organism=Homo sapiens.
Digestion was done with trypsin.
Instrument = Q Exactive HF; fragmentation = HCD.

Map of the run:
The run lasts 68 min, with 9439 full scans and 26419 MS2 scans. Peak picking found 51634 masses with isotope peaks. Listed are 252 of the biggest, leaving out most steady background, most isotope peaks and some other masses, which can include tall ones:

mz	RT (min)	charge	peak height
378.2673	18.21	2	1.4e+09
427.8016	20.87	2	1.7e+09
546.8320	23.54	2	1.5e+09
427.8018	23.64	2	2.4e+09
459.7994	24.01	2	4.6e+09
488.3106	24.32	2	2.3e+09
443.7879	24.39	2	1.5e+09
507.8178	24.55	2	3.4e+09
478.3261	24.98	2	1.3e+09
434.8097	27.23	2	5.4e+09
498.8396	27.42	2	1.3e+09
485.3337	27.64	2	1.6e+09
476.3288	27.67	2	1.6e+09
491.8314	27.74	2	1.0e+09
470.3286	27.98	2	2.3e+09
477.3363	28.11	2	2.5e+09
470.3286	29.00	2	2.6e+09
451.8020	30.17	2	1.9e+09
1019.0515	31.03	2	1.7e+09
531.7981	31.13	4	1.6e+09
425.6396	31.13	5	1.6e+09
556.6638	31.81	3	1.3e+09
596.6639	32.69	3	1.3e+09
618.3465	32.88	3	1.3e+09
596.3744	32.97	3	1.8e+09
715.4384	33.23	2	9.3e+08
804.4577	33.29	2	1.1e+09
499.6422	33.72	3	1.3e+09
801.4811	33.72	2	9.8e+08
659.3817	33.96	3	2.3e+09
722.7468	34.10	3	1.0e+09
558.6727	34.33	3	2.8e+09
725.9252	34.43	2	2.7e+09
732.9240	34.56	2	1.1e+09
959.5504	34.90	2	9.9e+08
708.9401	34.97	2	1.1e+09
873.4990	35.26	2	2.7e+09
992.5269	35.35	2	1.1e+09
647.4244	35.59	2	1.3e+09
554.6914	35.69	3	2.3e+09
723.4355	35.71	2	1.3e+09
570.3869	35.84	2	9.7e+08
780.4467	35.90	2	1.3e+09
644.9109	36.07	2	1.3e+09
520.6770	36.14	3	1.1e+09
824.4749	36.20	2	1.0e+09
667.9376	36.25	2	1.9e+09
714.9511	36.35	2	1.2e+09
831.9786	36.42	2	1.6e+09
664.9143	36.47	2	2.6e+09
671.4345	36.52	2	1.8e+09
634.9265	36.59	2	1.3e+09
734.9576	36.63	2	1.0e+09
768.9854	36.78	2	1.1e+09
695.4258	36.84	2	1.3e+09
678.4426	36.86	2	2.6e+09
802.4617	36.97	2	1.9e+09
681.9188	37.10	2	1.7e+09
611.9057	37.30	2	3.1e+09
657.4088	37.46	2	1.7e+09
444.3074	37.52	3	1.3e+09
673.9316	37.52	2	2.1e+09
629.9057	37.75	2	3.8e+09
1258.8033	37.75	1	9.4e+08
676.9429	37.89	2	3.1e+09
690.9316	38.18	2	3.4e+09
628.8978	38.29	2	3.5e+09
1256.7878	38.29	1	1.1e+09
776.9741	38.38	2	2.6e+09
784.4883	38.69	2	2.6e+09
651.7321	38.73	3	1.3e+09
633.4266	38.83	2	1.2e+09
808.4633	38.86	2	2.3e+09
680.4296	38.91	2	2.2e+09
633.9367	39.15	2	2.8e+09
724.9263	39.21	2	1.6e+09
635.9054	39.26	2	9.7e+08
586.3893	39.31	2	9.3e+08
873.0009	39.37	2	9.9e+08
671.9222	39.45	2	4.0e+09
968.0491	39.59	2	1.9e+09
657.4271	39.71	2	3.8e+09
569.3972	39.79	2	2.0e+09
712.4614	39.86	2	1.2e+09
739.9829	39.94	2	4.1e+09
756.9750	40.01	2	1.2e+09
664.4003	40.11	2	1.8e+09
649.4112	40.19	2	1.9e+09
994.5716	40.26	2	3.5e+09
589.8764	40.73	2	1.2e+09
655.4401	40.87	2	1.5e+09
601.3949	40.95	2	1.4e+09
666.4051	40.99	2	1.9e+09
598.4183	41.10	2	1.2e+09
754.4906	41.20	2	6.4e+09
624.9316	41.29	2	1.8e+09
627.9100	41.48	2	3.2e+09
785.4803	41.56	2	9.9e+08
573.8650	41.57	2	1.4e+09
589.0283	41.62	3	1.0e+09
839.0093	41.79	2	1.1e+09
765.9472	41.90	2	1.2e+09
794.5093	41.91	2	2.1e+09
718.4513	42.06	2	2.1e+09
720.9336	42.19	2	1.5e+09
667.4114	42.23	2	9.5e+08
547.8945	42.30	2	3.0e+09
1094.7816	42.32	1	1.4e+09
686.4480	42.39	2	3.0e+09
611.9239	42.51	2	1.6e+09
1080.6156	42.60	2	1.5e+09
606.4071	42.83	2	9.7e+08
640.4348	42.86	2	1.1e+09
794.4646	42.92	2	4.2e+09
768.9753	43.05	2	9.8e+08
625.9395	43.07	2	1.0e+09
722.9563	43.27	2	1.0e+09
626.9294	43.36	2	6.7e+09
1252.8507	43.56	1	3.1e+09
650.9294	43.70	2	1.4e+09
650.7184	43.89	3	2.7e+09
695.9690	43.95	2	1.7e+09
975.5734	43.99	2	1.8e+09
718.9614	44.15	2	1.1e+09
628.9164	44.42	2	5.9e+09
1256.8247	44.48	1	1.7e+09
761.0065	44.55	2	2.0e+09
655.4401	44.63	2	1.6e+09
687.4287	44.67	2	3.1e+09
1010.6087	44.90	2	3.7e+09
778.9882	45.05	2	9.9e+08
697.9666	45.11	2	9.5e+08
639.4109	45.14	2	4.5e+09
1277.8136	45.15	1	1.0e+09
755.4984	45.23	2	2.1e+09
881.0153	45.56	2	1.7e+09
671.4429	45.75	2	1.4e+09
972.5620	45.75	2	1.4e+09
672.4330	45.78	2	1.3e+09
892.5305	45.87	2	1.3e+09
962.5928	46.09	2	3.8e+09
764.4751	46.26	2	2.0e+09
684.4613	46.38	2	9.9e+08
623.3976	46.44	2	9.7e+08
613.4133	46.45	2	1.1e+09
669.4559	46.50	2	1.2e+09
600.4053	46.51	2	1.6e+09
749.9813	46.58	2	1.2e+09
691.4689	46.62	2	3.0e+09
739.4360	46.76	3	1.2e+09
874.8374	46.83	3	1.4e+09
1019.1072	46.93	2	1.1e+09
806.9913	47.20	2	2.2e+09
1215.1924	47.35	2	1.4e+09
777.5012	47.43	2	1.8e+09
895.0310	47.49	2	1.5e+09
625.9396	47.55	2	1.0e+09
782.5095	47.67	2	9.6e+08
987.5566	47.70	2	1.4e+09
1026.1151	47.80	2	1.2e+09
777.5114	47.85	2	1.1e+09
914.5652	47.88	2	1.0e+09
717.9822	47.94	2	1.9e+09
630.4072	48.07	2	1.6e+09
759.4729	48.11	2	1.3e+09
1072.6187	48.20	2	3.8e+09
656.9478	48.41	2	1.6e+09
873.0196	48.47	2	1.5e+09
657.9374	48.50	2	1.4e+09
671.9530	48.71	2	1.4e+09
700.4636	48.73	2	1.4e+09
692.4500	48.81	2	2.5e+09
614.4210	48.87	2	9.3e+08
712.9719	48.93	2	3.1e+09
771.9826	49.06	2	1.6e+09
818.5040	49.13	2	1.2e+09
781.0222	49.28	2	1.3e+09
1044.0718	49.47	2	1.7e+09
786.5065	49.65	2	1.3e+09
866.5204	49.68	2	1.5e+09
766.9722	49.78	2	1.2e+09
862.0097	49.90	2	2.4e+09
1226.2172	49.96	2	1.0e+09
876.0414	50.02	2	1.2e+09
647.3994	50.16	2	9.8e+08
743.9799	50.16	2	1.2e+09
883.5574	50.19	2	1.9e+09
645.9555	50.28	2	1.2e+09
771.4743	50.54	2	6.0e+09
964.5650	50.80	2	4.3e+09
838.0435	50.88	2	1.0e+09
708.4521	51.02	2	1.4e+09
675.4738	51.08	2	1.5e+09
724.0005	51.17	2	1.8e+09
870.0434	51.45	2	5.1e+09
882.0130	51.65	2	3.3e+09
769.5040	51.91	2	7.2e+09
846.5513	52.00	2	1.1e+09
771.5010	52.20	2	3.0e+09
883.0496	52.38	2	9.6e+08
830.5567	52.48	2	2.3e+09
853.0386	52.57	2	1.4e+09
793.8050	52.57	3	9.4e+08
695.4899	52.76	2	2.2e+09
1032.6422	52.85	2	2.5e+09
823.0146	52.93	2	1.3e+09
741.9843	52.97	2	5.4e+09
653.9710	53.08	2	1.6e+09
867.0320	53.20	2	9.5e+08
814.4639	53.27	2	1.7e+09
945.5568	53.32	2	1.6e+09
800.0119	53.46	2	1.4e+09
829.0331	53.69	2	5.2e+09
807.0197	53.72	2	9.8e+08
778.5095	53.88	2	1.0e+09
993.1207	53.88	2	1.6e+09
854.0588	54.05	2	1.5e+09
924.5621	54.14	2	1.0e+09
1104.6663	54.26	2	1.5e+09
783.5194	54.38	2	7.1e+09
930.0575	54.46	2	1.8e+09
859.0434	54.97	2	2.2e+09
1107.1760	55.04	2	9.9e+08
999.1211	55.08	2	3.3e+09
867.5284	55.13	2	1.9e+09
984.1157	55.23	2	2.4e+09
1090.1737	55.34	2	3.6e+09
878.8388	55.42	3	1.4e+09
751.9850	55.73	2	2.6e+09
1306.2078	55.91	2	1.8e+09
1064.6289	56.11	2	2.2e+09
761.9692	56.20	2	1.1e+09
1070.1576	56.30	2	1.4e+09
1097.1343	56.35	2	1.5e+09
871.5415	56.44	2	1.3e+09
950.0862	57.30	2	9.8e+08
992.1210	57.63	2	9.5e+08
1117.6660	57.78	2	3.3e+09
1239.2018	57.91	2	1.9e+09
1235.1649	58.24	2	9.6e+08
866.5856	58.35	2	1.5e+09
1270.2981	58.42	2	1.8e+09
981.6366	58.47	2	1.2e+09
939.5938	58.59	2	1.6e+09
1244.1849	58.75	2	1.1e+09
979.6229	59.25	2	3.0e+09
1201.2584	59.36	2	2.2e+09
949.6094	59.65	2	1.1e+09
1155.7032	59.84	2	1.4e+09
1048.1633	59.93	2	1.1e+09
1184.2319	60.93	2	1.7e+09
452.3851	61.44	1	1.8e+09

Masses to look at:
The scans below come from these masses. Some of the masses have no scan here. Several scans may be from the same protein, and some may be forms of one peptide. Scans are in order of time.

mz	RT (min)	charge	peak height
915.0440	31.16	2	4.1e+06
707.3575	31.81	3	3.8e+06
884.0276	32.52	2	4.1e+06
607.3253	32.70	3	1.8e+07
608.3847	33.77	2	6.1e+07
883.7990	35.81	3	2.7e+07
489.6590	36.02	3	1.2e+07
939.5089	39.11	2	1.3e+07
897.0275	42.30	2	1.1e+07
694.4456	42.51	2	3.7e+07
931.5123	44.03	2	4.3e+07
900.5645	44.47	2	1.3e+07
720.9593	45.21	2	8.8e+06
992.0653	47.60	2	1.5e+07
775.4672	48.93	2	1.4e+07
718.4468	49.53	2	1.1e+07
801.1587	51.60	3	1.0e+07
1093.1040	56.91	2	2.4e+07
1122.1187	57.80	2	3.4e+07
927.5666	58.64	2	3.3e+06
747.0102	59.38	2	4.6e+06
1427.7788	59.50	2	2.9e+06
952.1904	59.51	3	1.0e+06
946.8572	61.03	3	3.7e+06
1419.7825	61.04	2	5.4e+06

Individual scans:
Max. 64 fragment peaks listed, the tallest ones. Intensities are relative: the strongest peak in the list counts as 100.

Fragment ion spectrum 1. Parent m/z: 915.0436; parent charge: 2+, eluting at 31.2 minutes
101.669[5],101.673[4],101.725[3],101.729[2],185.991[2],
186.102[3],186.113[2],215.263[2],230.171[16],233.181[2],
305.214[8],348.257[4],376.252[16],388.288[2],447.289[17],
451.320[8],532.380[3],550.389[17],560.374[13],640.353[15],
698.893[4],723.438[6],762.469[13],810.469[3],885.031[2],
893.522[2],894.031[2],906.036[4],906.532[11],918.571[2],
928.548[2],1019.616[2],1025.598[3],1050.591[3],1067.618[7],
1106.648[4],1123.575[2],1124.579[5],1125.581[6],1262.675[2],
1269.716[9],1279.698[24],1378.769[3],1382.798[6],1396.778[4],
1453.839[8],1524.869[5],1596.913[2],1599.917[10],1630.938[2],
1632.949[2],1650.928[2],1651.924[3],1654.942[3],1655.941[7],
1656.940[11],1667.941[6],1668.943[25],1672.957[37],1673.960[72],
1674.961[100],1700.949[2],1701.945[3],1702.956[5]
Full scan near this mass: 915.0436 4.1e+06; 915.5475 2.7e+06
Identified fragments: 451.320 -> y1; 550.389 -> y2; 762.469 -> y4; 918.571 -> y5; 1019.616 -> y6; 1106.648 -> y7; 1269.716 -> y8; 1382.798 -> y9; 1453.839 -> y10; 376.252 -> b1; 447.289 -> b2; 560.374 -> b3; 723.438 -> b4; 810.469 -> b5; 1067.618 -> b7; 1279.698 -> b9; 640.353 -> b9^2+; 1378.769 -> b10; 1050.591 -> b7-NH3; 1262.675 -> b9-NH3; 348.257 -> a1; 532.380 -> a3; 906.036 -> prec-H2O^2+; 906.532 -> prec-NH3^2+; 305.214 -> whole tag
Proposed sequence: [TMTpro]-AAIYSTRPDVK[TMTpro]
How sure: 0.99
From: Gamma-adducin (ADD3, Q9UEY8)

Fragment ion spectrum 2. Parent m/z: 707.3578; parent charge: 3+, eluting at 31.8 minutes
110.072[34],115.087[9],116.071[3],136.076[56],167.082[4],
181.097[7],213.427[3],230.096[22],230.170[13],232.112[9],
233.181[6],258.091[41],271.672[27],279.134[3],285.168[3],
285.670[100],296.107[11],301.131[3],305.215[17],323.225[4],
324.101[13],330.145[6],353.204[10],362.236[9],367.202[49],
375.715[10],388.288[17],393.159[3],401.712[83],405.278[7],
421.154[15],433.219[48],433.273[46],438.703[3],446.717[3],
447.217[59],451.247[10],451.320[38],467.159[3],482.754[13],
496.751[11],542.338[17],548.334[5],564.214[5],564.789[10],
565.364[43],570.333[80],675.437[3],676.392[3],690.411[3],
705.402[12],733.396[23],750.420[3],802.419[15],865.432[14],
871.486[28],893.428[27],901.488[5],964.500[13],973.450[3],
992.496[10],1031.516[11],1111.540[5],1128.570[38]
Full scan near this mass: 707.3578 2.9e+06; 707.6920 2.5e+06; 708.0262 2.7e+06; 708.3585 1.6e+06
Identified fragments: 451.320 -> y1; 565.364 -> y2; 871.486 -> y4; 1031.516 -> y5; 1128.570 -> y6; 564.789 -> y6^2+; 362.236 -> b1; 433.273 -> b2; 570.333 -> b3; 285.670 -> b3^2+; 733.396 -> b4; 367.202 -> b4^2+; 893.428 -> b5; 447.217 -> b5^2+; 992.496 -> b6; 496.751 -> b6^2+; 548.334 -> y2-NH3; 690.411 -> y3-H2O; 1111.540 -> y6-NH3; 405.278 -> a2; 542.338 -> a3; 705.402 -> a4; 865.432 -> a5; 964.500 -> a6; 230.096 -> internal-PC[Carbamidomethyl]-CO; 258.091 -> internal-PC[Carbamidomethyl]; 296.107 -> internal-YC[Carbamidomethyl]-CO; 301.131 -> internal-HY; 324.101 -> internal-YC[Carbamidomethyl]; 421.154 -> internal-PC[Carbamidomethyl]Y; 467.159 -> internal-C[Carbamidomethyl]YE[Methyl]; 564.214 -> internal-PC[Carbamidomethyl]YE[Methyl]; 110.072 -> H immonium; 136.076 -> Y immonium; 305.215 -> whole tag
Proposed sequence: [TMTpro]-GAHYC[Carbamidomethyl]VPC[Carbamidomethyl]YE[Methyl]NK[TMTpro]
How sure: 0.90
From: Four and a half LIM domains protein 3 (FHL3, Q13643)

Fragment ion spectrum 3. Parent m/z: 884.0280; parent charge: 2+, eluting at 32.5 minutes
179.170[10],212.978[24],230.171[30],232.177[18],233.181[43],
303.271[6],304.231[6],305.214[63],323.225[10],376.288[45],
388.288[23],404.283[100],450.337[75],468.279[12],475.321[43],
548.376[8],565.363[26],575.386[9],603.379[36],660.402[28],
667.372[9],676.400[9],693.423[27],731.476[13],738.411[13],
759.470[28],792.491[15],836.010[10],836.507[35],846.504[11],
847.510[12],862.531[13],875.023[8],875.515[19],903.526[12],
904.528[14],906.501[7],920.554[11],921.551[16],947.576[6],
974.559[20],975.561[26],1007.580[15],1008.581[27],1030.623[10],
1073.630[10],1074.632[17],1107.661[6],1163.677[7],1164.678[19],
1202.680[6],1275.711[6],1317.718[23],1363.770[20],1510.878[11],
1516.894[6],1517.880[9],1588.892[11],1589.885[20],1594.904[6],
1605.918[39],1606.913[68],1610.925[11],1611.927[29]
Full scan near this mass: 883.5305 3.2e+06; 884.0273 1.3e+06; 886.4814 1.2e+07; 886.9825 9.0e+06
Identified fragments: none
Proposed sequence: unassigned

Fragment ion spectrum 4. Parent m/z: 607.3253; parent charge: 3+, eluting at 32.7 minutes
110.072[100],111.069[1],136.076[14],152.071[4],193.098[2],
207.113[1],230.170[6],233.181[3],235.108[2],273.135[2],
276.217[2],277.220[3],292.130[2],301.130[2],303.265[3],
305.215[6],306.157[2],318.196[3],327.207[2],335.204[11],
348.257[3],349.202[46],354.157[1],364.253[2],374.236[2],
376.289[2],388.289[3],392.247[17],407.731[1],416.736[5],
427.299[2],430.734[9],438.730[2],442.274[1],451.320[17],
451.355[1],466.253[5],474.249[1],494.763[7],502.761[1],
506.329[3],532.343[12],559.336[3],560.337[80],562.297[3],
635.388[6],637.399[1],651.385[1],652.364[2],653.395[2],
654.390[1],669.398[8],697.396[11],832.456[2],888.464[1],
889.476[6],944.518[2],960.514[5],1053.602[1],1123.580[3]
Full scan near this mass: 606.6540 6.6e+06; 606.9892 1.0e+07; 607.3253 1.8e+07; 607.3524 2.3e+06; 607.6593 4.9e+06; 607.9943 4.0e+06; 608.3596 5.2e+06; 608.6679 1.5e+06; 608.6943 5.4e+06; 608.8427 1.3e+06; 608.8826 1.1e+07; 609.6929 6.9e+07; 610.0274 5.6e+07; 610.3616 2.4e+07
Identified fragments: 451.320 -> y1; 669.398 -> y2; 832.456 -> y3; 416.736 -> y3^2+; 889.476 -> y4; 960.514 -> y5; 1123.580 -> y6; 562.297 -> y6^2+; 392.247 -> b1; 560.337 -> b3; 697.396 -> b4; 349.202 -> b4^2+; 430.734 -> b5^2+; 466.253 -> b6^2+; 494.763 -> b7^2+; 651.385 -> y2-H2O; 652.364 -> y2-NH3; 364.253 -> a1; 532.343 -> a3; 207.113 -> internal-YA-CO; 235.108 -> internal-YA; 273.135 -> internal-HY-CO; 292.130 -> internal-YAG; 301.130 -> internal-HY; 306.157 -> internal-PAH; 110.072 -> H immonium; 136.076 -> Y immonium; 305.215 -> whole tag
Proposed sequence: [TMTpro]-SPAHYAGYW[Dioxidation]K[TMTpro]
How sure: 0.90
From: Enoyl-CoA delta isomerase 1, mitochondrial (ECI1, P42126)

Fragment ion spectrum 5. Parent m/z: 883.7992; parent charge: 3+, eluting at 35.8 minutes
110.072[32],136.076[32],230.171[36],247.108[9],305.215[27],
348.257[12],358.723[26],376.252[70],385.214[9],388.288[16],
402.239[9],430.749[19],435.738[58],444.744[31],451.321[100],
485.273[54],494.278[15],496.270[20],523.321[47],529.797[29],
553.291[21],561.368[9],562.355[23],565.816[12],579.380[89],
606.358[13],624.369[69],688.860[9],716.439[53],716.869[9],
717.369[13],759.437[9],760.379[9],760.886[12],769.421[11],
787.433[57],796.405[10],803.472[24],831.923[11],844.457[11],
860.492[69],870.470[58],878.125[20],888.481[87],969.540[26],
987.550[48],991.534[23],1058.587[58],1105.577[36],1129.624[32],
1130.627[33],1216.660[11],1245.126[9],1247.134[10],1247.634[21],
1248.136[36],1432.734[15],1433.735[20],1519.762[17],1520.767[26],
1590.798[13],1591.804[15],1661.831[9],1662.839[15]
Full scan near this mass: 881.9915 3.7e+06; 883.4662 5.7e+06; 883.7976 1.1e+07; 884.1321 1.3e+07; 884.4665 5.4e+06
Identified fragments: 451.321 -> y1; 579.380 -> y2; 716.439 -> y3; 358.723 -> y3^2+; 803.472 -> y4; 402.239 -> y4^2+; 860.492 -> y5; 430.749 -> y5^2+; 991.534 -> y6; 496.270 -> y6^2+; 1105.577 -> y7; 553.291 -> y7^2+; 1432.734 -> y12; 716.869 -> y12^2+; 1519.762 -> y13; 760.379 -> y13^2+; 1590.798 -> y14; 1661.831 -> y15; 376.252 -> b1; 523.321 -> b2; 624.369 -> b3; 787.433 -> b4; 888.481 -> b5; 987.550 -> b6; 1058.587 -> b7; 1129.624 -> b8; 1216.660 -> b9; 561.368 -> y2-H2O; 562.355 -> y2-NH3; 606.358 -> b3-H2O; 769.421 -> b4-H2O; 870.470 -> b5-H2O; 969.540 -> b6-H2O; 348.257 -> a1; 759.437 -> a4; 110.072 -> H immonium; 136.076 -> Y immonium; 305.215 -> whole tag; 717.369 -> y12^2+ isotope; 760.886 -> y13^2+ isotope; 1130.627 -> b8 isotope; 1433.735 -> y12 isotope; 1520.767 -> y13 isotope; 1591.804 -> y14 isotope; 1662.839 -> y15 isotope
Proposed sequence: [TMTpro]-AFTYTVAASGGGGVNMGSHQK[TMTpro] at M+1
How sure: 0.99
From: Gamma-adducin (ADD3, Q9UEY8)

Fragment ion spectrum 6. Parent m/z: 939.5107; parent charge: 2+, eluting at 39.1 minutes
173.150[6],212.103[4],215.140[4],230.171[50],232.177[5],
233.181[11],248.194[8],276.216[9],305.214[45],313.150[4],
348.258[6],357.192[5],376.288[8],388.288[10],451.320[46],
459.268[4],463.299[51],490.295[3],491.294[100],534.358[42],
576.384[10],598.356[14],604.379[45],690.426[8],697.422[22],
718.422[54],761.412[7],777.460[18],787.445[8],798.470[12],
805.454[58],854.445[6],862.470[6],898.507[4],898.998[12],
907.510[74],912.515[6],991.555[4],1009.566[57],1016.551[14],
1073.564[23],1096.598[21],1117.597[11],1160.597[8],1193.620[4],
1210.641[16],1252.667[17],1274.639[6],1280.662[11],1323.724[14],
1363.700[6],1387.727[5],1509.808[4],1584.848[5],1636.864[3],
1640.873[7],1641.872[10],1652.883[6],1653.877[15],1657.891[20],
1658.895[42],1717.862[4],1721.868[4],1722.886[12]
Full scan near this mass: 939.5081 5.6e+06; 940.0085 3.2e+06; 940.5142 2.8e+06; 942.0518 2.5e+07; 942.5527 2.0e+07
Identified fragments: 451.320 -> y1; 598.356 -> y2; 862.470 -> y4; 1073.564 -> y6; 1160.597 -> y7; 1274.639 -> y8; 1387.727 -> y9; 491.294 -> b1; 604.379 -> b2; 718.422 -> b3; 805.454 -> b4; 1016.551 -> b6; 1117.597 -> b7; 1280.662 -> b8; 534.358 -> y2-CH4SO; 697.422 -> y3-CH4SO; 798.470 -> y4-CH4SO; 912.515 -> y5-CH4SO; 1009.566 -> y6-CH4SO; 1096.598 -> y7-CH4SO; 1210.641 -> y8-CH4SO; 1323.724 -> y9-CH4SO; 787.445 -> b4-H2O; 1363.700 -> b9-CH4SO; 463.299 -> a1; 576.384 -> a2; 690.426 -> a3; 777.460 -> a4; 1252.667 -> a8; 907.510 -> prec-CH4SO^2+; 212.103 -> internal-PN; 313.150 -> internal-PNT; 305.214 -> whole tag
Proposed sequence: [TMTpro]-WLNSPNTYM[Oxidation]K[TMTpro]
How sure: 0.99
From: Gamma-adducin (ADD3, Q9UEY8)

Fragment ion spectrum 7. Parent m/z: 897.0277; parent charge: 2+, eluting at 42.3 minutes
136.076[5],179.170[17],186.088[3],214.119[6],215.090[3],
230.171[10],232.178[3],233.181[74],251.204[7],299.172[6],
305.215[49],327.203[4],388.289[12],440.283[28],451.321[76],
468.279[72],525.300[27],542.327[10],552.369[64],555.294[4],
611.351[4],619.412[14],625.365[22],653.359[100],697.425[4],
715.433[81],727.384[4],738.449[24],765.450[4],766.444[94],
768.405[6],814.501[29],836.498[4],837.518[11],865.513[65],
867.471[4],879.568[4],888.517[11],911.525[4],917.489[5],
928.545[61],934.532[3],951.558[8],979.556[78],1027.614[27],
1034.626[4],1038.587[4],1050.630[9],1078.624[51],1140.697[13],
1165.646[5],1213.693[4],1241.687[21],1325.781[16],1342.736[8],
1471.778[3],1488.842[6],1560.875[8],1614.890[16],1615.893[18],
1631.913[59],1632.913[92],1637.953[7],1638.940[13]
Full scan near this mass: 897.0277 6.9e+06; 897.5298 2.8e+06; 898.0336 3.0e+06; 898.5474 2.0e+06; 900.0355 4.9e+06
Identified fragments: 451.321 -> y1; 552.369 -> y2; 715.433 -> y3; 814.501 -> y4; 928.545 -> y5; 1027.614 -> y6; 1140.697 -> y7; 1325.781 -> y9; 468.279 -> b1; 525.300 -> b2; 653.359 -> b3; 766.444 -> b4; 865.513 -> b5; 979.556 -> b6; 1078.624 -> b7; 1241.687 -> b8; 1342.736 -> b9; 697.425 -> y3-H2O; 911.525 -> y5-NH3; 440.283 -> a1; 625.365 -> a3; 738.449 -> a4; 837.518 -> a5; 951.558 -> a6; 1050.630 -> a7; 1213.693 -> a8; 888.517 -> prec-NH3^2+; 186.088 -> internal-GQ; 214.119 -> internal-VN; 299.172 -> internal-GQL; 327.203 -> internal-LVN; 136.076 -> Y immonium; 305.215 -> whole tag
Proposed sequence: [TMTpro]-YGQLVNVYTK[TMTpro]
How sure: 0.99
From: Huntingtin-interacting protein 1-related protein (HIP1R, O75146)

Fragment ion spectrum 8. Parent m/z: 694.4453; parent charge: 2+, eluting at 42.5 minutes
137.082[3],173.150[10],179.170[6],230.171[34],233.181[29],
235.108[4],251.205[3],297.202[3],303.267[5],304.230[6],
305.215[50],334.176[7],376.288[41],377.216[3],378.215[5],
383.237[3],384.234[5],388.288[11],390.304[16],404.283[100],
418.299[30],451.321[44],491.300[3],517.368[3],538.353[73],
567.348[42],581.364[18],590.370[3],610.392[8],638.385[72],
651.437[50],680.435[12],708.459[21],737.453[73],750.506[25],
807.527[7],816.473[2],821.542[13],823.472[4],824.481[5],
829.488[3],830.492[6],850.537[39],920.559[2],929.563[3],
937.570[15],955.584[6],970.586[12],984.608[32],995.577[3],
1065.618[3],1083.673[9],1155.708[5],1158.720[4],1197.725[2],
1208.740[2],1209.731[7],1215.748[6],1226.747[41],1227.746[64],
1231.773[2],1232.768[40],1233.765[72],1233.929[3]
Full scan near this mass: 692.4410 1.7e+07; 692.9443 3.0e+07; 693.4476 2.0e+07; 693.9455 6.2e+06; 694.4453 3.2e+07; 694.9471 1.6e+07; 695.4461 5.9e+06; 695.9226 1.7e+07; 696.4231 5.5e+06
Identified fragments: 451.321 -> y1; 538.353 -> y2; 651.437 -> y3; 750.506 -> y4; 821.542 -> y5; 984.608 -> y6; 404.283 -> b1; 567.348 -> b2; 638.385 -> b3; 737.453 -> b4; 850.537 -> b5; 937.570 -> b6; 376.288 -> a1; 610.392 -> a3; 235.108 -> internal-YA; 334.176 -> internal-YAV; 305.215 -> whole tag
Proposed sequence: [TMTpro]-VYAVLSK[TMTpro]
How sure: 0.85
From: Elongation factor-like GTPase 1 (EFL1, Q7Z2Z2)

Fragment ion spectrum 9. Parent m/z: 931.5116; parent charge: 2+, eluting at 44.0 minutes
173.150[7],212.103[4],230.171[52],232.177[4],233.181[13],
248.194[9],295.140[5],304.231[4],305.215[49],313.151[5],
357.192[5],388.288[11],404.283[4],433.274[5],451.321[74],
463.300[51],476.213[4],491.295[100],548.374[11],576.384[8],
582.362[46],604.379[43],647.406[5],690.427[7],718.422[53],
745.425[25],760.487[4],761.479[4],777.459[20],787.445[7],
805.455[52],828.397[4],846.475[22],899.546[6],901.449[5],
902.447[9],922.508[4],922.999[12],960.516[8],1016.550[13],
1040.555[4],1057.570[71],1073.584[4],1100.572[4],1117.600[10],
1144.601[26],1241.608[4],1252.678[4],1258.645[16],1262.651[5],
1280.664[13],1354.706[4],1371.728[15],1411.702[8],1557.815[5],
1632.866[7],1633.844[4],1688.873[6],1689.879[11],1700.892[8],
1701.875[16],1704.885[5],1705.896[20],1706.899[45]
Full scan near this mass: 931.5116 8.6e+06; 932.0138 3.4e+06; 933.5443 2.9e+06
Relative to scan 6, the neutral mass is about 16.00 Da lighter. The peaks in common include that scan's b1, b2, b3, b4, b6, b7, b8 and y1. Moved by the same mass: that scan's y2 to 582.362, y4 to 846.475, y6 to 1057.570, y7 to 1144.601, y8 to 1258.645.
Identified fragments: 451.321 -> y1; 582.362 -> y2; 745.425 -> y3; 846.475 -> y4; 960.516 -> y5; 1057.570 -> y6; 1144.601 -> y7; 1258.645 -> y8; 1371.728 -> y9; 491.295 -> b1; 604.379 -> b2; 718.422 -> b3; 805.455 -> b4; 1016.550 -> b6; 1117.600 -> b7; 1280.664 -> b8; 1411.702 -> b9; 1241.608 -> y8-NH3; 1354.706 -> y9-NH3; 787.445 -> b4-H2O; 1100.572 -> b7-NH3; 1262.651 -> b8-H2O; 463.300 -> a1; 576.384 -> a2; 690.427 -> a3; 777.459 -> a4; 922.508 -> prec-H2O^2+; 922.999 -> prec-NH3^2+; 212.103 -> internal-PN; 295.140 -> internal-PNT-H2O; 313.151 -> internal-PNT; 476.213 -> internal-PNTY; 305.215 -> whole tag
Proposed sequence: [TMTpro]-WLNSPNTYMK[TMTpro]
How sure: 0.99
From: Gamma-adducin (ADD3, Q9UEY8)

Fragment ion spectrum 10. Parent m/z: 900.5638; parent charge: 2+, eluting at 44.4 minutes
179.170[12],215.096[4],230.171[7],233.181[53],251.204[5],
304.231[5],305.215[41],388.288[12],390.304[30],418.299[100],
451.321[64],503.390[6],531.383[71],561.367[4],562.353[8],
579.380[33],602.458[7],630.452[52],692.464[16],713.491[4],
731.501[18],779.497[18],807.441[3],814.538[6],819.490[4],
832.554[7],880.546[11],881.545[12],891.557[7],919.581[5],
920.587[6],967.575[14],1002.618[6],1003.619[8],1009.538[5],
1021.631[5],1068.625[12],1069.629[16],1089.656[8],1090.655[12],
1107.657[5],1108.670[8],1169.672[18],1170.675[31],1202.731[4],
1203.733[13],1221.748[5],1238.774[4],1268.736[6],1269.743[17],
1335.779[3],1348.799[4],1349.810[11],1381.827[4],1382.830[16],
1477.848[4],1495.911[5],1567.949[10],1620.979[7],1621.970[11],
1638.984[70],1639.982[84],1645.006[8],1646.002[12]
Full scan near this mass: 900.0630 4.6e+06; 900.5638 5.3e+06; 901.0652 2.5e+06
Identified fragments: 451.321 -> y1; 579.380 -> y2; 692.464 -> y3; 779.497 -> y4; 880.546 -> y5; 967.575 -> y6; 1068.625 -> y7; 1169.672 -> y8; 1268.736 -> y9; 1381.827 -> y10; 418.299 -> b1; 531.383 -> b2; 630.452 -> b3; 731.501 -> b4; 832.554 -> b5; 919.581 -> b6; 1107.657 -> b8; 1348.799 -> b10; 561.367 -> y2-H2O; 562.353 -> y2-NH3; 713.491 -> b4-H2O; 814.538 -> b5-H2O; 1002.618 -> b7-H2O; 1089.656 -> b8-H2O; 1202.731 -> b9-H2O; 390.304 -> a1; 503.390 -> a2; 602.458 -> a3; 891.557 -> prec-NH3^2+; 305.215 -> whole tag; 881.545 -> y5 isotope; 920.587 -> b6 isotope; 1003.619 -> b7-H2O isotope; 1069.629 -> y7 isotope; 1090.655 -> b8-H2O isotope; 1108.670 -> b8 isotope; 1170.675 -> y8 isotope; 1203.733 -> b9-H2O isotope; 1269.743 -> y9 isotope; 1349.810 -> b10 isotope; 1382.830 -> y10 isotope
Proposed sequence: [TMTpro]-LLVTTSTSLQK[TMTpro] at M+1
How sure: 0.99
From: Huntingtin-interacting protein 1-related protein (HIP1R, O75146)

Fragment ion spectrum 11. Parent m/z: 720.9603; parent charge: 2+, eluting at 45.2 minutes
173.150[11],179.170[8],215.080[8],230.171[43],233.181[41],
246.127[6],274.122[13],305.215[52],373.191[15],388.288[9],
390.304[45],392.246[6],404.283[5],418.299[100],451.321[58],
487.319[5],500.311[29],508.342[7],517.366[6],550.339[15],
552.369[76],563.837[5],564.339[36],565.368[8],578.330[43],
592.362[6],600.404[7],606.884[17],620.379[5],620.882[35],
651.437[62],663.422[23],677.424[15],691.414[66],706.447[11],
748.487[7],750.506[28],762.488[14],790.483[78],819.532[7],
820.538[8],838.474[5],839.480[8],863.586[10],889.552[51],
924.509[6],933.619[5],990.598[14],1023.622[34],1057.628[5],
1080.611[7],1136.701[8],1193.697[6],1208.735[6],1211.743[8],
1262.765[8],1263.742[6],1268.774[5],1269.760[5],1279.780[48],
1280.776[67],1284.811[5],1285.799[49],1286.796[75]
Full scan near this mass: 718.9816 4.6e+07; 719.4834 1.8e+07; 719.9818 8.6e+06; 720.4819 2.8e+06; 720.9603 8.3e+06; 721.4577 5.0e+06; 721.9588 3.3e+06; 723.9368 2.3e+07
Identified fragments: 451.321 -> y1; 552.369 -> y2; 651.437 -> y3; 750.506 -> y4; 863.586 -> y5; 1023.622 -> y6; 418.299 -> b1; 578.330 -> b2; 691.414 -> b3; 790.483 -> b4; 889.552 -> b5; 990.598 -> b6; 390.304 -> a1; 550.339 -> a2; 663.422 -> a3; 762.488 -> a4; 246.127 -> internal-C[Carbamidomethyl]L-CO; 274.122 -> internal-C[Carbamidomethyl]L; 373.191 -> internal-C[Carbamidomethyl]LV; 305.215 -> whole tag
Proposed sequence: [TMTpro]-IC[Carbamidomethyl]LVVTK[TMTpro]
How sure: 0.99
From: Glutathione S-transferase C-terminal domain-containing protein (GSTCD, Q8NEC7)

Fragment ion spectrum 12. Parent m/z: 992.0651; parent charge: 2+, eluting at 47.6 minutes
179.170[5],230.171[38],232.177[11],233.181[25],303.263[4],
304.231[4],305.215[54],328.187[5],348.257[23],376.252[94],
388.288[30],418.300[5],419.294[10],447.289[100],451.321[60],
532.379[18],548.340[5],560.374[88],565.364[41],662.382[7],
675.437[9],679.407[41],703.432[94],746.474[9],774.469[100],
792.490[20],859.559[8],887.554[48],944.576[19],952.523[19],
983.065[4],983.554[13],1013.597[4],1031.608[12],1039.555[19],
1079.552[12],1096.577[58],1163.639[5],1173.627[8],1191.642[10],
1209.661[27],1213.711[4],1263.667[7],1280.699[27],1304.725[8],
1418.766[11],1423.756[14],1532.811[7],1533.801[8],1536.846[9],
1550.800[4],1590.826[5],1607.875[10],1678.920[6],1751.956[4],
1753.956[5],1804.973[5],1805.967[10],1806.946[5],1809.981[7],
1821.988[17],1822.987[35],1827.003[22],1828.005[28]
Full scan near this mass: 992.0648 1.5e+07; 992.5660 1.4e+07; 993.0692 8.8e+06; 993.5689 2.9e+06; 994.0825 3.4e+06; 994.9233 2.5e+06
Identified fragments: 451.321 -> y1; 565.364 -> y2; 679.407 -> y3; 792.490 -> y4; 952.523 -> y5; 1039.555 -> y6; 1096.577 -> y7; 1209.661 -> y8; 1280.699 -> y9; 1423.756 -> y10; 1536.846 -> y11; 1607.875 -> y12; 376.252 -> b1; 447.289 -> b2; 560.374 -> b3; 703.432 -> b4; 774.469 -> b5; 887.554 -> b6; 944.576 -> b7; 1031.608 -> b8; 1191.642 -> b9; 1304.725 -> b10; 1418.766 -> b11; 1532.811 -> b12; 548.340 -> y2-NH3; 662.382 -> y3-NH3; 1079.552 -> y7-NH3; 1263.667 -> y9-NH3; 1013.597 -> b8-H2O; 1173.627 -> b9-H2O; 348.257 -> a1; 419.294 -> a2; 532.379 -> a3; 675.437 -> a4; 746.474 -> a5; 859.559 -> a6; 1163.639 -> a9; 983.065 -> prec-H2O^2+; 983.554 -> prec-NH3^2+; 328.187 -> internal-ALE[Methyl]; 305.215 -> whole tag; 1533.801 -> b12 isotope
Proposed sequence: [TMTpro]-AALE[Methyl]ALGSC[Carbamidomethyl]LNNK[TMTpro]
How sure: 0.90
From: Serine hydroxymethyltransferase, mitochondrial (SHMT2, P34897)

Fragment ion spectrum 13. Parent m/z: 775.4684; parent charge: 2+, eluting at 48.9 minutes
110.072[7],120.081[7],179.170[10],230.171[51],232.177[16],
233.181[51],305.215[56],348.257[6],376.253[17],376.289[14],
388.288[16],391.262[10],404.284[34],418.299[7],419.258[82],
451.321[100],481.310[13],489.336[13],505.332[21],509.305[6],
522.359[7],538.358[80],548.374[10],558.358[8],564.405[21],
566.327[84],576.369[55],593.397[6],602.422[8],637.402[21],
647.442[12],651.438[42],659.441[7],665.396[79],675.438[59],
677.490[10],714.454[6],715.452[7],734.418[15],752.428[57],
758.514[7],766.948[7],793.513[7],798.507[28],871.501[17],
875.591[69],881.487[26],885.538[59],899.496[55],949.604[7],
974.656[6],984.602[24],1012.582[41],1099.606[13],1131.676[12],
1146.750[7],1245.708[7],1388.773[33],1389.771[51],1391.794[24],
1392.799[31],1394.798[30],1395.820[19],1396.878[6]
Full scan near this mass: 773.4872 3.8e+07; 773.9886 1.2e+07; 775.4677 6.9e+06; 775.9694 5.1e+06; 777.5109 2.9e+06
Identified fragments: 451.321 -> y1; 538.358 -> y2; 651.438 -> y3; 798.507 -> y4; 885.538 -> y5; 984.602 -> y6; 1131.676 -> y7; 419.258 -> b1; 566.327 -> b2; 665.396 -> b3; 752.428 -> b4; 899.496 -> b5; 1012.582 -> b6; 1099.606 -> b7; 734.418 -> b4-H2O; 881.487 -> b5-H2O; 391.262 -> a1; 637.402 -> a3; 871.501 -> a5; 766.948 -> prec-NH3^2+; 120.081 -> F immonium; 305.215 -> whole tag
Proposed sequence: [TMTpro]-NFVSFISK[TMTpro]
How sure: 0.99
From: Enoyl-CoA delta isomerase 1, mitochondrial (ECI1, P42126)

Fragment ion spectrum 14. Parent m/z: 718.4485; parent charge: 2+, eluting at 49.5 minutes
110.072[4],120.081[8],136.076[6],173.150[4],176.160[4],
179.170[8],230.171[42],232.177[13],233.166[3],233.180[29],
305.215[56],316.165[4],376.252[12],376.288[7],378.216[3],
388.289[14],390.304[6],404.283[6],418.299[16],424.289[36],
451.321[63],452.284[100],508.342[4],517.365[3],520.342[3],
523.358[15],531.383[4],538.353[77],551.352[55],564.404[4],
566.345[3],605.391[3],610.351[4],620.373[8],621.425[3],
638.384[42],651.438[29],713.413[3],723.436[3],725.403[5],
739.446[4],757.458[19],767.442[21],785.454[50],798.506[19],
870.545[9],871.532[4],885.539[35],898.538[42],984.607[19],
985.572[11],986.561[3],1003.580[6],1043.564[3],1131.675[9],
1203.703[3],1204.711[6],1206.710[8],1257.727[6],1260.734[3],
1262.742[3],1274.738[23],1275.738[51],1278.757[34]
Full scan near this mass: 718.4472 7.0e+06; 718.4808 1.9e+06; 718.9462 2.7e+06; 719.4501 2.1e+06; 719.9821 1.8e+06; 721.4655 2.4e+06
Relative to scan 13, this peptide measures about 114.04 Da lighter. Recurring here: that scan's y1, y2, y3, y4, y5 and y6. Shifted by that mass: scan 13's b2 to 452.284 (b1 here), b3 to 551.352 (b2 here), b4 to 638.384 (b3 here), b5 to 785.454 (b4 here), b6 to 898.538 (b5 here).
Identified fragments: 451.321 -> y1; 538.353 -> y2; 651.438 -> y3; 798.506 -> y4; 885.539 -> y5; 984.607 -> y6; 452.284 -> b1; 551.352 -> b2; 638.384 -> b3; 785.454 -> b4; 898.538 -> b5; 985.572 -> b6; 520.342 -> y2-H2O; 620.373 -> b3-H2O; 767.442 -> b4-H2O; 424.289 -> a1; 523.358 -> a2; 757.458 -> a4; 870.545 -> a5; 120.081 -> F immonium; 305.215 -> whole tag
Proposed sequence: [TMTpro]-FVSFISK[TMTpro]
How sure: 0.99
From: Enoyl-CoA delta isomerase 1, mitochondrial (ECI1, P42126)

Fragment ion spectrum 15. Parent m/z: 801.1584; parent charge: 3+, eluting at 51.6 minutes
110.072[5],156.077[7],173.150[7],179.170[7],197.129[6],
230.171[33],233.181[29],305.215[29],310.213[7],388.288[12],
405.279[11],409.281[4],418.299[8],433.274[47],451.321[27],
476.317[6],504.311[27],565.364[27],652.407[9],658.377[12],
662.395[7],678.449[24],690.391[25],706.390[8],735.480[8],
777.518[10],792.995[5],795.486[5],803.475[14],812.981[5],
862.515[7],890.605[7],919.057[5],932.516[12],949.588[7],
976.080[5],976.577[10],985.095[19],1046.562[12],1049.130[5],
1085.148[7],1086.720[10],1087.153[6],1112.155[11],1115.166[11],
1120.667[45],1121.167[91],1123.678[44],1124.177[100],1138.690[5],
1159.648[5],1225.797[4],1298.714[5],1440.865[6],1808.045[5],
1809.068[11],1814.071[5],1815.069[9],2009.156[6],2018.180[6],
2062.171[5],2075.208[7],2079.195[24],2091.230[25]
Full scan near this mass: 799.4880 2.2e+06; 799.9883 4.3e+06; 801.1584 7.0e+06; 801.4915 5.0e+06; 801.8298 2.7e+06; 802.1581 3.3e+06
Identified fragments: 451.321 -> y1; 565.364 -> y2; 678.449 -> y3; 777.518 -> y4; 890.605 -> y5; 1086.720 -> y7; 735.480 -> y10^2+; 949.588 -> y13^2+; 985.095 -> y14^2+; 433.274 -> b1; 504.311 -> b2; 690.391 -> b3; 803.475 -> b4; 932.516 -> b5; 1046.562 -> b6; 1159.648 -> b7; 658.377 -> b8^2+; 812.981 -> b11^2+; 862.515 -> b12^2+; 919.057 -> b13^2+; 976.080 -> b14^2+; 1225.797 -> y8-NH3; 1298.714 -> b8-NH3; 405.279 -> a1; 476.317 -> a2; 662.395 -> a3; 795.486 -> prec-NH3^3+; 310.213 -> internal-PVL; 409.281 -> internal-PVLV; 305.215 -> whole tag; 976.577 -> b14^2+ isotope
Proposed sequence: [TMTpro]-QAWLENIRPVLVINK[TMTpro]
How sure: 0.99
From: Elongation factor-like GTPase 1 (EFL1, Q7Z2Z2)

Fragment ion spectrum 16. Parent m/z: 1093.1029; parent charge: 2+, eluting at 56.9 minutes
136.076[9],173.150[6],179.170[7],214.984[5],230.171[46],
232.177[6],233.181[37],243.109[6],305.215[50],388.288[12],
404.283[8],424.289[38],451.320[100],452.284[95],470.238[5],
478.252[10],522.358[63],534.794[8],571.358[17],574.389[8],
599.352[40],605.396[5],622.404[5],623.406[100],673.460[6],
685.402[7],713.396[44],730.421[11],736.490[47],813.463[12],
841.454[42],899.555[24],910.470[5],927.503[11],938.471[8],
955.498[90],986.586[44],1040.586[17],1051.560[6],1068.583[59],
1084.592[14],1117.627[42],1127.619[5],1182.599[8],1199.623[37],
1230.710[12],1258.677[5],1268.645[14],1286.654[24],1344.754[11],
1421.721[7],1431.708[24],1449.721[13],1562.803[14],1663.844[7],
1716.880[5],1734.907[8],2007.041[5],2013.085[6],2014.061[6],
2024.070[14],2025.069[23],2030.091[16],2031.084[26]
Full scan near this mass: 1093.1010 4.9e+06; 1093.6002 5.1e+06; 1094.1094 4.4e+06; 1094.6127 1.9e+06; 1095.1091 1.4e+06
Identified fragments: 451.320 -> y1; 522.358 -> y2; 623.406 -> y3; 736.490 -> y4; 899.555 -> y5; 986.586 -> y6; 1117.627 -> y7; 1230.710 -> y8; 1344.754 -> y9; 452.284 -> b1; 599.352 -> b2; 713.396 -> b3; 841.454 -> b4; 955.498 -> b5; 1068.583 -> b6; 1199.623 -> b7; 1286.654 -> b8; 1449.721 -> b9; 1562.803 -> b10; 1663.844 -> b11; 605.396 -> y3-H2O; 938.471 -> b5-NH3; 1051.560 -> b6-NH3; 1182.599 -> b7-NH3; 1268.645 -> b8-H2O; 1431.708 -> b9-H2O; 1716.880 -> b12-H2O; 424.289 -> a1; 571.358 -> a2; 685.402 -> a3; 813.463 -> a4; 927.503 -> a5; 1040.586 -> a6; 1421.721 -> a9; 1084.592 -> prec-NH3^2+; 243.109 -> internal-NQ; 470.238 -> internal-NQNI; 136.076 -> Y immonium; 305.215 -> whole tag
Proposed sequence: [TMTpro]-FFNQNIMSYITAK[TMTpro]
How sure: 0.99
From: Striatin-interacting protein 1 (STRIP1, Q5VSL9)

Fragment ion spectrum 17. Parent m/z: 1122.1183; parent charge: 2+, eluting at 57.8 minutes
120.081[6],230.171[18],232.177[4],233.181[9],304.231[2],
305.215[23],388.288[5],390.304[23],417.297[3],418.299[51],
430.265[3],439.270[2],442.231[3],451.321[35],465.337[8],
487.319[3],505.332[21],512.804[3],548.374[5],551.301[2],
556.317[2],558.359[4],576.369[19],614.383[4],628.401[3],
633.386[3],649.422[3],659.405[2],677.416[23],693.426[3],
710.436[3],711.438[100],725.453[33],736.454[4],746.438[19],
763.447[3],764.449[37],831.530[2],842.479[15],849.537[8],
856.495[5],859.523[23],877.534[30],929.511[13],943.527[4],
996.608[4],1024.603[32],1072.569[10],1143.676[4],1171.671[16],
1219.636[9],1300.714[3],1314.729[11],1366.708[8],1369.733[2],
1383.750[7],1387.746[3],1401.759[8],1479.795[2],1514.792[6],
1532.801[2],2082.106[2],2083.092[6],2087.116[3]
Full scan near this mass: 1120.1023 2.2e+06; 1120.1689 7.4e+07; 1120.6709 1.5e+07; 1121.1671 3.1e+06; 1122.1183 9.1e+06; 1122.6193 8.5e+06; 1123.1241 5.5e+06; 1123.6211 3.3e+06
Identified fragments: 451.321 -> y1; 614.383 -> y2; 711.438 -> y3; 842.479 -> y4; 929.511 -> y5; 1072.569 -> y6; 1219.636 -> y7; 1366.708 -> y8; 1479.795 -> y9; 418.299 -> b1; 505.332 -> b2; 576.369 -> b3; 677.416 -> b4; 764.449 -> b5; 877.534 -> b6; 1024.603 -> b7; 1171.671 -> b8; 1314.729 -> b9; 1401.759 -> b10; 1532.801 -> b11; 693.426 -> y3-H2O; 487.319 -> b2-H2O; 558.359 -> b3-H2O; 659.405 -> b4-H2O; 746.438 -> b5-H2O; 859.523 -> b6-H2O; 1383.750 -> b10-H2O; 1514.792 -> b11-H2O; 390.304 -> a1; 548.374 -> a3; 649.422 -> a4; 736.454 -> a5; 849.537 -> a6; 996.608 -> a7; 1143.676 -> a8; 120.081 -> F immonium; 305.215 -> whole tag
Proposed sequence: [TMTpro]-ISATSIFFE[Methyl]SMPYK[TMTpro]
How sure: 0.90
From: Serine hydroxymethyltransferase, mitochondrial (SHMT2, P34897) (or a close relative)

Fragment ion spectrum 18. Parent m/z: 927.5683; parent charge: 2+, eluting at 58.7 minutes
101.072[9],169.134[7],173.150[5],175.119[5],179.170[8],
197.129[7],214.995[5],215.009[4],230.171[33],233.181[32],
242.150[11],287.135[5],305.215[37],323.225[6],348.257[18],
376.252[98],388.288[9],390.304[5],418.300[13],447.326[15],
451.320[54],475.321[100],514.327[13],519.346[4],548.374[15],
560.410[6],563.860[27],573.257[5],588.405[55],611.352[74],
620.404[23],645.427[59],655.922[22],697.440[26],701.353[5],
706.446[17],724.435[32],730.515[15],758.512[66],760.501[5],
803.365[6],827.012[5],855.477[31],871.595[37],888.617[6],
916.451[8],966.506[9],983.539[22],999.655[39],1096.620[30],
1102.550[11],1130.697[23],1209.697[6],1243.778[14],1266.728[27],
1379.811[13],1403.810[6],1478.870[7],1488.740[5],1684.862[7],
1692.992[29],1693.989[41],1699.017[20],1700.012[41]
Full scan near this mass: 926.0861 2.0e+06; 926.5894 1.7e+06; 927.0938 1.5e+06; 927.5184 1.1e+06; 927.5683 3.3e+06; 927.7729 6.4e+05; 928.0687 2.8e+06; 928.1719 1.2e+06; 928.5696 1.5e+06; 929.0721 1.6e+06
Identified fragments: 451.320 -> y1; 611.352 -> y2; 724.435 -> y3; 855.477 -> y4; 983.539 -> y5; 1096.620 -> y6; 1209.697 -> y7; 1266.728 -> y8; 1379.811 -> y9; 1478.870 -> y10; 376.252 -> b1; 475.321 -> b2; 588.405 -> b3; 645.427 -> b4; 758.512 -> b5; 871.595 -> b6; 999.655 -> b7; 1130.697 -> b8; 1243.778 -> b9; 1403.810 -> b10; 966.506 -> y5-NH3; 348.257 -> a1; 447.326 -> a2; 560.410 -> a3; 730.515 -> a5; 242.150 -> internal-LQ; 101.072 -> Q immonium; 305.215 -> whole tag
Proposed sequence: [TMTpro]-AVIGILQMIC[Carbamidomethyl]K[TMTpro]
How sure: 0.99
From: DNA-directed RNA polymerase III subunit RPC1 (POLR3A, O14802)

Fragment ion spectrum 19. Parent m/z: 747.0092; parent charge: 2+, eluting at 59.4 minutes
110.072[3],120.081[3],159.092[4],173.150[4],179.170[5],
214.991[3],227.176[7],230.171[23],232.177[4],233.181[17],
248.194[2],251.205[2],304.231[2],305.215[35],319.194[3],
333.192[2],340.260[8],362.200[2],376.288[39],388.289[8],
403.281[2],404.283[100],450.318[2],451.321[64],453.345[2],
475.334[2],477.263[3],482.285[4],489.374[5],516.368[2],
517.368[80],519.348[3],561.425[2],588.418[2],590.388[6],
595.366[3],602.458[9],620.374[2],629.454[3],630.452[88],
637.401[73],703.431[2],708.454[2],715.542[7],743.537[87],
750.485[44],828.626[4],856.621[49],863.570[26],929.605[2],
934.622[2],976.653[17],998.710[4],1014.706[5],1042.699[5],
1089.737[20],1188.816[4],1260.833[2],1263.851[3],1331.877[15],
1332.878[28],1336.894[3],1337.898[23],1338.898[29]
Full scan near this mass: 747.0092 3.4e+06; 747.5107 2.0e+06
Identified fragments: 451.321 -> y1; 637.401 -> y2; 750.485 -> y3; 863.570 -> y4; 976.653 -> y5; 1089.737 -> y6; 404.283 -> b1; 517.368 -> b2; 630.452 -> b3; 743.537 -> b4; 856.621 -> b5; 1042.699 -> b6; 620.374 -> y2-NH3; 376.288 -> a1; 489.374 -> a2; 602.458 -> a3; 715.542 -> a4; 828.626 -> a5; 1014.706 -> a6; 227.176 -> internal-LL; 340.260 -> internal-LLL; 453.345 -> internal-LLLL; 159.092 -> W immonium; 305.215 -> whole tag
Proposed sequence: [TMTpro]-VLLLLWK[TMTpro]
How sure: 0.99
From: Striatin-interacting protein 1 (STRIP1, Q5VSL9) (or a close relative)

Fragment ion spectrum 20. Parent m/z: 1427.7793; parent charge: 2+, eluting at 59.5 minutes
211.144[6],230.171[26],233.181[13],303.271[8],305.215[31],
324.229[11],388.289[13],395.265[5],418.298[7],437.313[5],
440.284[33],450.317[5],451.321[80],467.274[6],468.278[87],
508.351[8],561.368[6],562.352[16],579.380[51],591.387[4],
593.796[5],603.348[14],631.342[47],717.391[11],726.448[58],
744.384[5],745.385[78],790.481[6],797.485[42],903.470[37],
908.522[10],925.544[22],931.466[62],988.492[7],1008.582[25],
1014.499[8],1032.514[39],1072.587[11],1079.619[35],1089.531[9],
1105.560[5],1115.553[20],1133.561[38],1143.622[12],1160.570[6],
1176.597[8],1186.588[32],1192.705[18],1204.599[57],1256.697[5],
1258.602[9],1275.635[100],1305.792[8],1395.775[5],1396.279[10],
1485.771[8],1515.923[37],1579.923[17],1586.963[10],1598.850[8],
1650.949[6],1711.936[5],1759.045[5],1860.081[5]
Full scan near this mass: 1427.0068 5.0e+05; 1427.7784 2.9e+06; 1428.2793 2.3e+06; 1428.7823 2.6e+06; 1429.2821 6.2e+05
Identified fragments: 451.321 -> y1; 579.380 -> y2; 726.448 -> y3; 797.485 -> y4; 925.544 -> y5; 1072.587 -> y6; 1143.622 -> y7; 1256.697 -> y8; 1579.923 -> y11; 1650.949 -> y12; 468.278 -> b1; 631.342 -> b2; 745.385 -> b3; 931.466 -> b4; 1032.514 -> b5; 1133.561 -> b6; 1204.599 -> b7; 1275.635 -> b8; 1485.771 -> b10; 1598.850 -> b11; 1711.936 -> b12; 561.368 -> y2-H2O; 562.352 -> y2-NH3; 908.522 -> y5-NH3; 1008.582 -> y6-CH4SO; 1079.619 -> y7-CH4SO; 1192.705 -> y8-CH4SO; 1305.792 -> y9-CH4SO; 1515.923 -> y11-CH4SO; 1586.963 -> y12-CH4SO; 1759.045 -> y14-CH4SO; 1014.499 -> b5-H2O; 1115.553 -> b6-H2O; 1186.588 -> b7-H2O; 1258.602 -> b8-NH3; 440.284 -> a1; 603.348 -> a2; 717.391 -> a3; 903.470 -> a4; 1105.560 -> a6; 1176.597 -> a7; 1395.775 -> prec-CH4SO^2+; 211.144 -> internal-PL; 324.229 -> internal-PLL; 395.265 -> internal-APLL; 437.313 -> internal-PLLL; 508.351 -> internal-PLLLA; 305.215 -> whole tag; 1396.279 -> prec-CH4SO^2+ isotope
Proposed sequence: [TMTpro]-YYNWTTAAPLLLAM[Oxidation]QAFQK[TMTpro]
How sure: 0.99
From: Phosphatidate phosphatase LPIN1 (LPIN1, Q14693)

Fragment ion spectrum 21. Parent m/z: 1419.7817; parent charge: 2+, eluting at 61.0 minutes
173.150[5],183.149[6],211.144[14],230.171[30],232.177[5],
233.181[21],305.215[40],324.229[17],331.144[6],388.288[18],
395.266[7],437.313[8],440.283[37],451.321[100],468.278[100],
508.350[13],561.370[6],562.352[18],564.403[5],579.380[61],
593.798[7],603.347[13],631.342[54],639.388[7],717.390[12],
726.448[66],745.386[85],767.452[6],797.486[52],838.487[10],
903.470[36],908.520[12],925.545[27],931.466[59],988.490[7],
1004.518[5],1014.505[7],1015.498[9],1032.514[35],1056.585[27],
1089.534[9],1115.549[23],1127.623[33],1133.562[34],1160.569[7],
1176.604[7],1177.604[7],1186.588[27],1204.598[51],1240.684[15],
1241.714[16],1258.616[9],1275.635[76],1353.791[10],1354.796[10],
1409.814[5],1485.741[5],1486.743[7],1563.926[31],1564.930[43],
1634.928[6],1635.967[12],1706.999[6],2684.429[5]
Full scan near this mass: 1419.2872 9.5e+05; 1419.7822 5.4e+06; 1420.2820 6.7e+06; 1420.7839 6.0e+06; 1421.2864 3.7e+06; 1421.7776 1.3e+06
Against scan 20, this peptide measures about 16.00 Da lighter. Recurring here: scan 20's b6, b7, b8, y1, y2, y3, y4 and y5. Shifted by that mass: scan 20's y6 to 1056.585, y7 to 1127.623, y11 to 1563.926.
Identified fragments: 451.321 -> y1; 579.380 -> y2; 726.448 -> y3; 797.486 -> y4; 925.545 -> y5; 1056.585 -> y6; 1127.623 -> y7; 1353.791 -> y9; 1563.926 -> y11; 468.278 -> b1; 631.342 -> b2; 745.386 -> b3; 931.466 -> b4; 1032.514 -> b5; 1133.562 -> b6; 1204.598 -> b7; 1275.635 -> b8; 561.370 -> y2-H2O; 562.352 -> y2-NH3; 908.520 -> y5-NH3; 1014.505 -> b5-H2O; 1115.549 -> b6-H2O; 1186.588 -> b7-H2O; 1258.616 -> b8-NH3; 440.283 -> a1; 603.347 -> a2; 717.390 -> a3; 903.470 -> a4; 1004.518 -> a5; 1176.604 -> a7; 183.149 -> internal-PL-CO; 211.144 -> internal-PL; 324.229 -> internal-PLL; 331.144 -> internal-AMQ; 395.266 -> internal-APLL; 437.313 -> internal-PLLL; 508.350 -> internal-PLLLA; 639.388 -> internal-PLLLAM; 305.215 -> whole tag; 1177.604 -> a7 isotope; 1354.796 -> y9 isotope; 1564.930 -> y11 isotope
Proposed sequence: [TMTpro]-YYNWTTAAPLLLAMQAFQK[TMTpro]
How sure: 0.99
From: Phosphatidate phosphatase LPIN1 (LPIN1, Q14693)

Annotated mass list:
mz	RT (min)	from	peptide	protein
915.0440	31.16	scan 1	[TMTpro]-AAIYSTRPDVK[TMTpro]	ADD3
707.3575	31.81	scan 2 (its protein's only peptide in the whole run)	[TMTpro]-GAHYC[Carbamidomethyl]VPC[Carbamidomethyl]YE[Methyl]NK[TMTpro]	FHL3 (rests on one peptide)
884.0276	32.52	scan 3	unassigned	-
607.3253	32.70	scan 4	[TMTpro]-SPAHYAGYW[Dioxidation]K[TMTpro]	ECI1
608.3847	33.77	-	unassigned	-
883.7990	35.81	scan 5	[TMTpro]-AFTYTVAASGGGGVNMGSHQK[TMTpro] at M+1	ADD3
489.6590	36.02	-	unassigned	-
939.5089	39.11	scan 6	[TMTpro]-WLNSPNTYM[Oxidation]K[TMTpro]	ADD3
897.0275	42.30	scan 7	[TMTpro]-YGQLVNVYTK[TMTpro]	HIP1R
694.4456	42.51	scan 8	[TMTpro]-VYAVLSK[TMTpro]	EFL1
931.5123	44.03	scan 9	[TMTpro]-WLNSPNTYMK[TMTpro]	ADD3
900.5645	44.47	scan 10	[TMTpro]-LLVTTSTSLQK[TMTpro] at M+1	HIP1R
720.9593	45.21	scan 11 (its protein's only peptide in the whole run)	[TMTpro]-IC[Carbamidomethyl]LVVTK[TMTpro]	GSTCD (rests on one peptide)
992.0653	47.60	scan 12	[TMTpro]-AALE[Methyl]ALGSC[Carbamidomethyl]LNNK[TMTpro]	SHMT2
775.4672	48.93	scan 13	[TMTpro]-NFVSFISK[TMTpro]	ECI1
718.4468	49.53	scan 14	[TMTpro]-FVSFISK[TMTpro]	ECI1
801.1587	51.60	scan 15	[TMTpro]-QAWLENIRPVLVINK[TMTpro]	EFL1
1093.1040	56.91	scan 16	[TMTpro]-FFNQNIMSYITAK[TMTpro]	STRIP1
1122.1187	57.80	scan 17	[TMTpro]-ISATSIFFE[Methyl]SMPYK[TMTpro]	SHMT2 (or a close relative)
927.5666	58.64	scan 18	[TMTpro]-AVIGILQMIC[Carbamidomethyl]K[TMTpro]	POLR3A
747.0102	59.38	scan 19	[TMTpro]-VLLLLWK[TMTpro]	STRIP1 (or a close relative)
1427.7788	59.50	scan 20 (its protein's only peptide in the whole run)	[TMTpro]-YYNWTTAAPLLLAM[Oxidation]QAFQK[TMTpro]	LPIN1 (rests on one peptide)
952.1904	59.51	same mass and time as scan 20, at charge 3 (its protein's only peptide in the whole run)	[TMTpro]-YYNWTTAAPLLLAM[Oxidation]QAFQK[TMTpro]	LPIN1 (rests on one peptide)
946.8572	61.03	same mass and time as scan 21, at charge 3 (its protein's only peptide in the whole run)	[TMTpro]-YYNWTTAAPLLLAMQAFQK[TMTpro]	LPIN1 (rests on one peptide)
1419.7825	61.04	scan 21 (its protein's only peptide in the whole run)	[TMTpro]-YYNWTTAAPLLLAMQAFQK[TMTpro]	LPIN1 (rests on one peptide)

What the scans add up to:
- Scans 1, 5, 6 and 9: 3 peptides of Gamma-adducin (ADD3, Q9UEY8). These scans cover residues 217-227, 343-363 and 439-448 of its 706 residues.
- Scans 4, 13 and 14: 3 peptides of Enoyl-CoA delta isomerase 1, mitochondrial (ECI1, P42126). These scans cover residues 117-126 and 276-283 of its 302 residues.
- Scans 7 and 10: 2 peptides of Huntingtin-interacting protein 1-related protein (HIP1R, O75146). These scans cover residues 126-135 and 836-846 of its 1068 residues.
- Scans 8 and 15: 2 peptides of Elongation factor-like GTPase 1 (EFL1, Q7Z2Z2). These scans cover residues 133-147 and 999-1005 of its 1120 residues.
- Scans 12 and 17: 2 peptides of Serine hydroxymethyltransferase, mitochondrial (SHMT2, P34897). These scans cover residues 83-95 and 183-196 of its 504 residues. 1 of the peptides could also come from a close relative.
- Scans 16 and 19: 2 peptides of Striatin-interacting protein 1 (STRIP1, Q5VSL9). These scans cover residues 286-292 and 616-628 of its 837 residues. 1 of the peptides could also come from a close relative.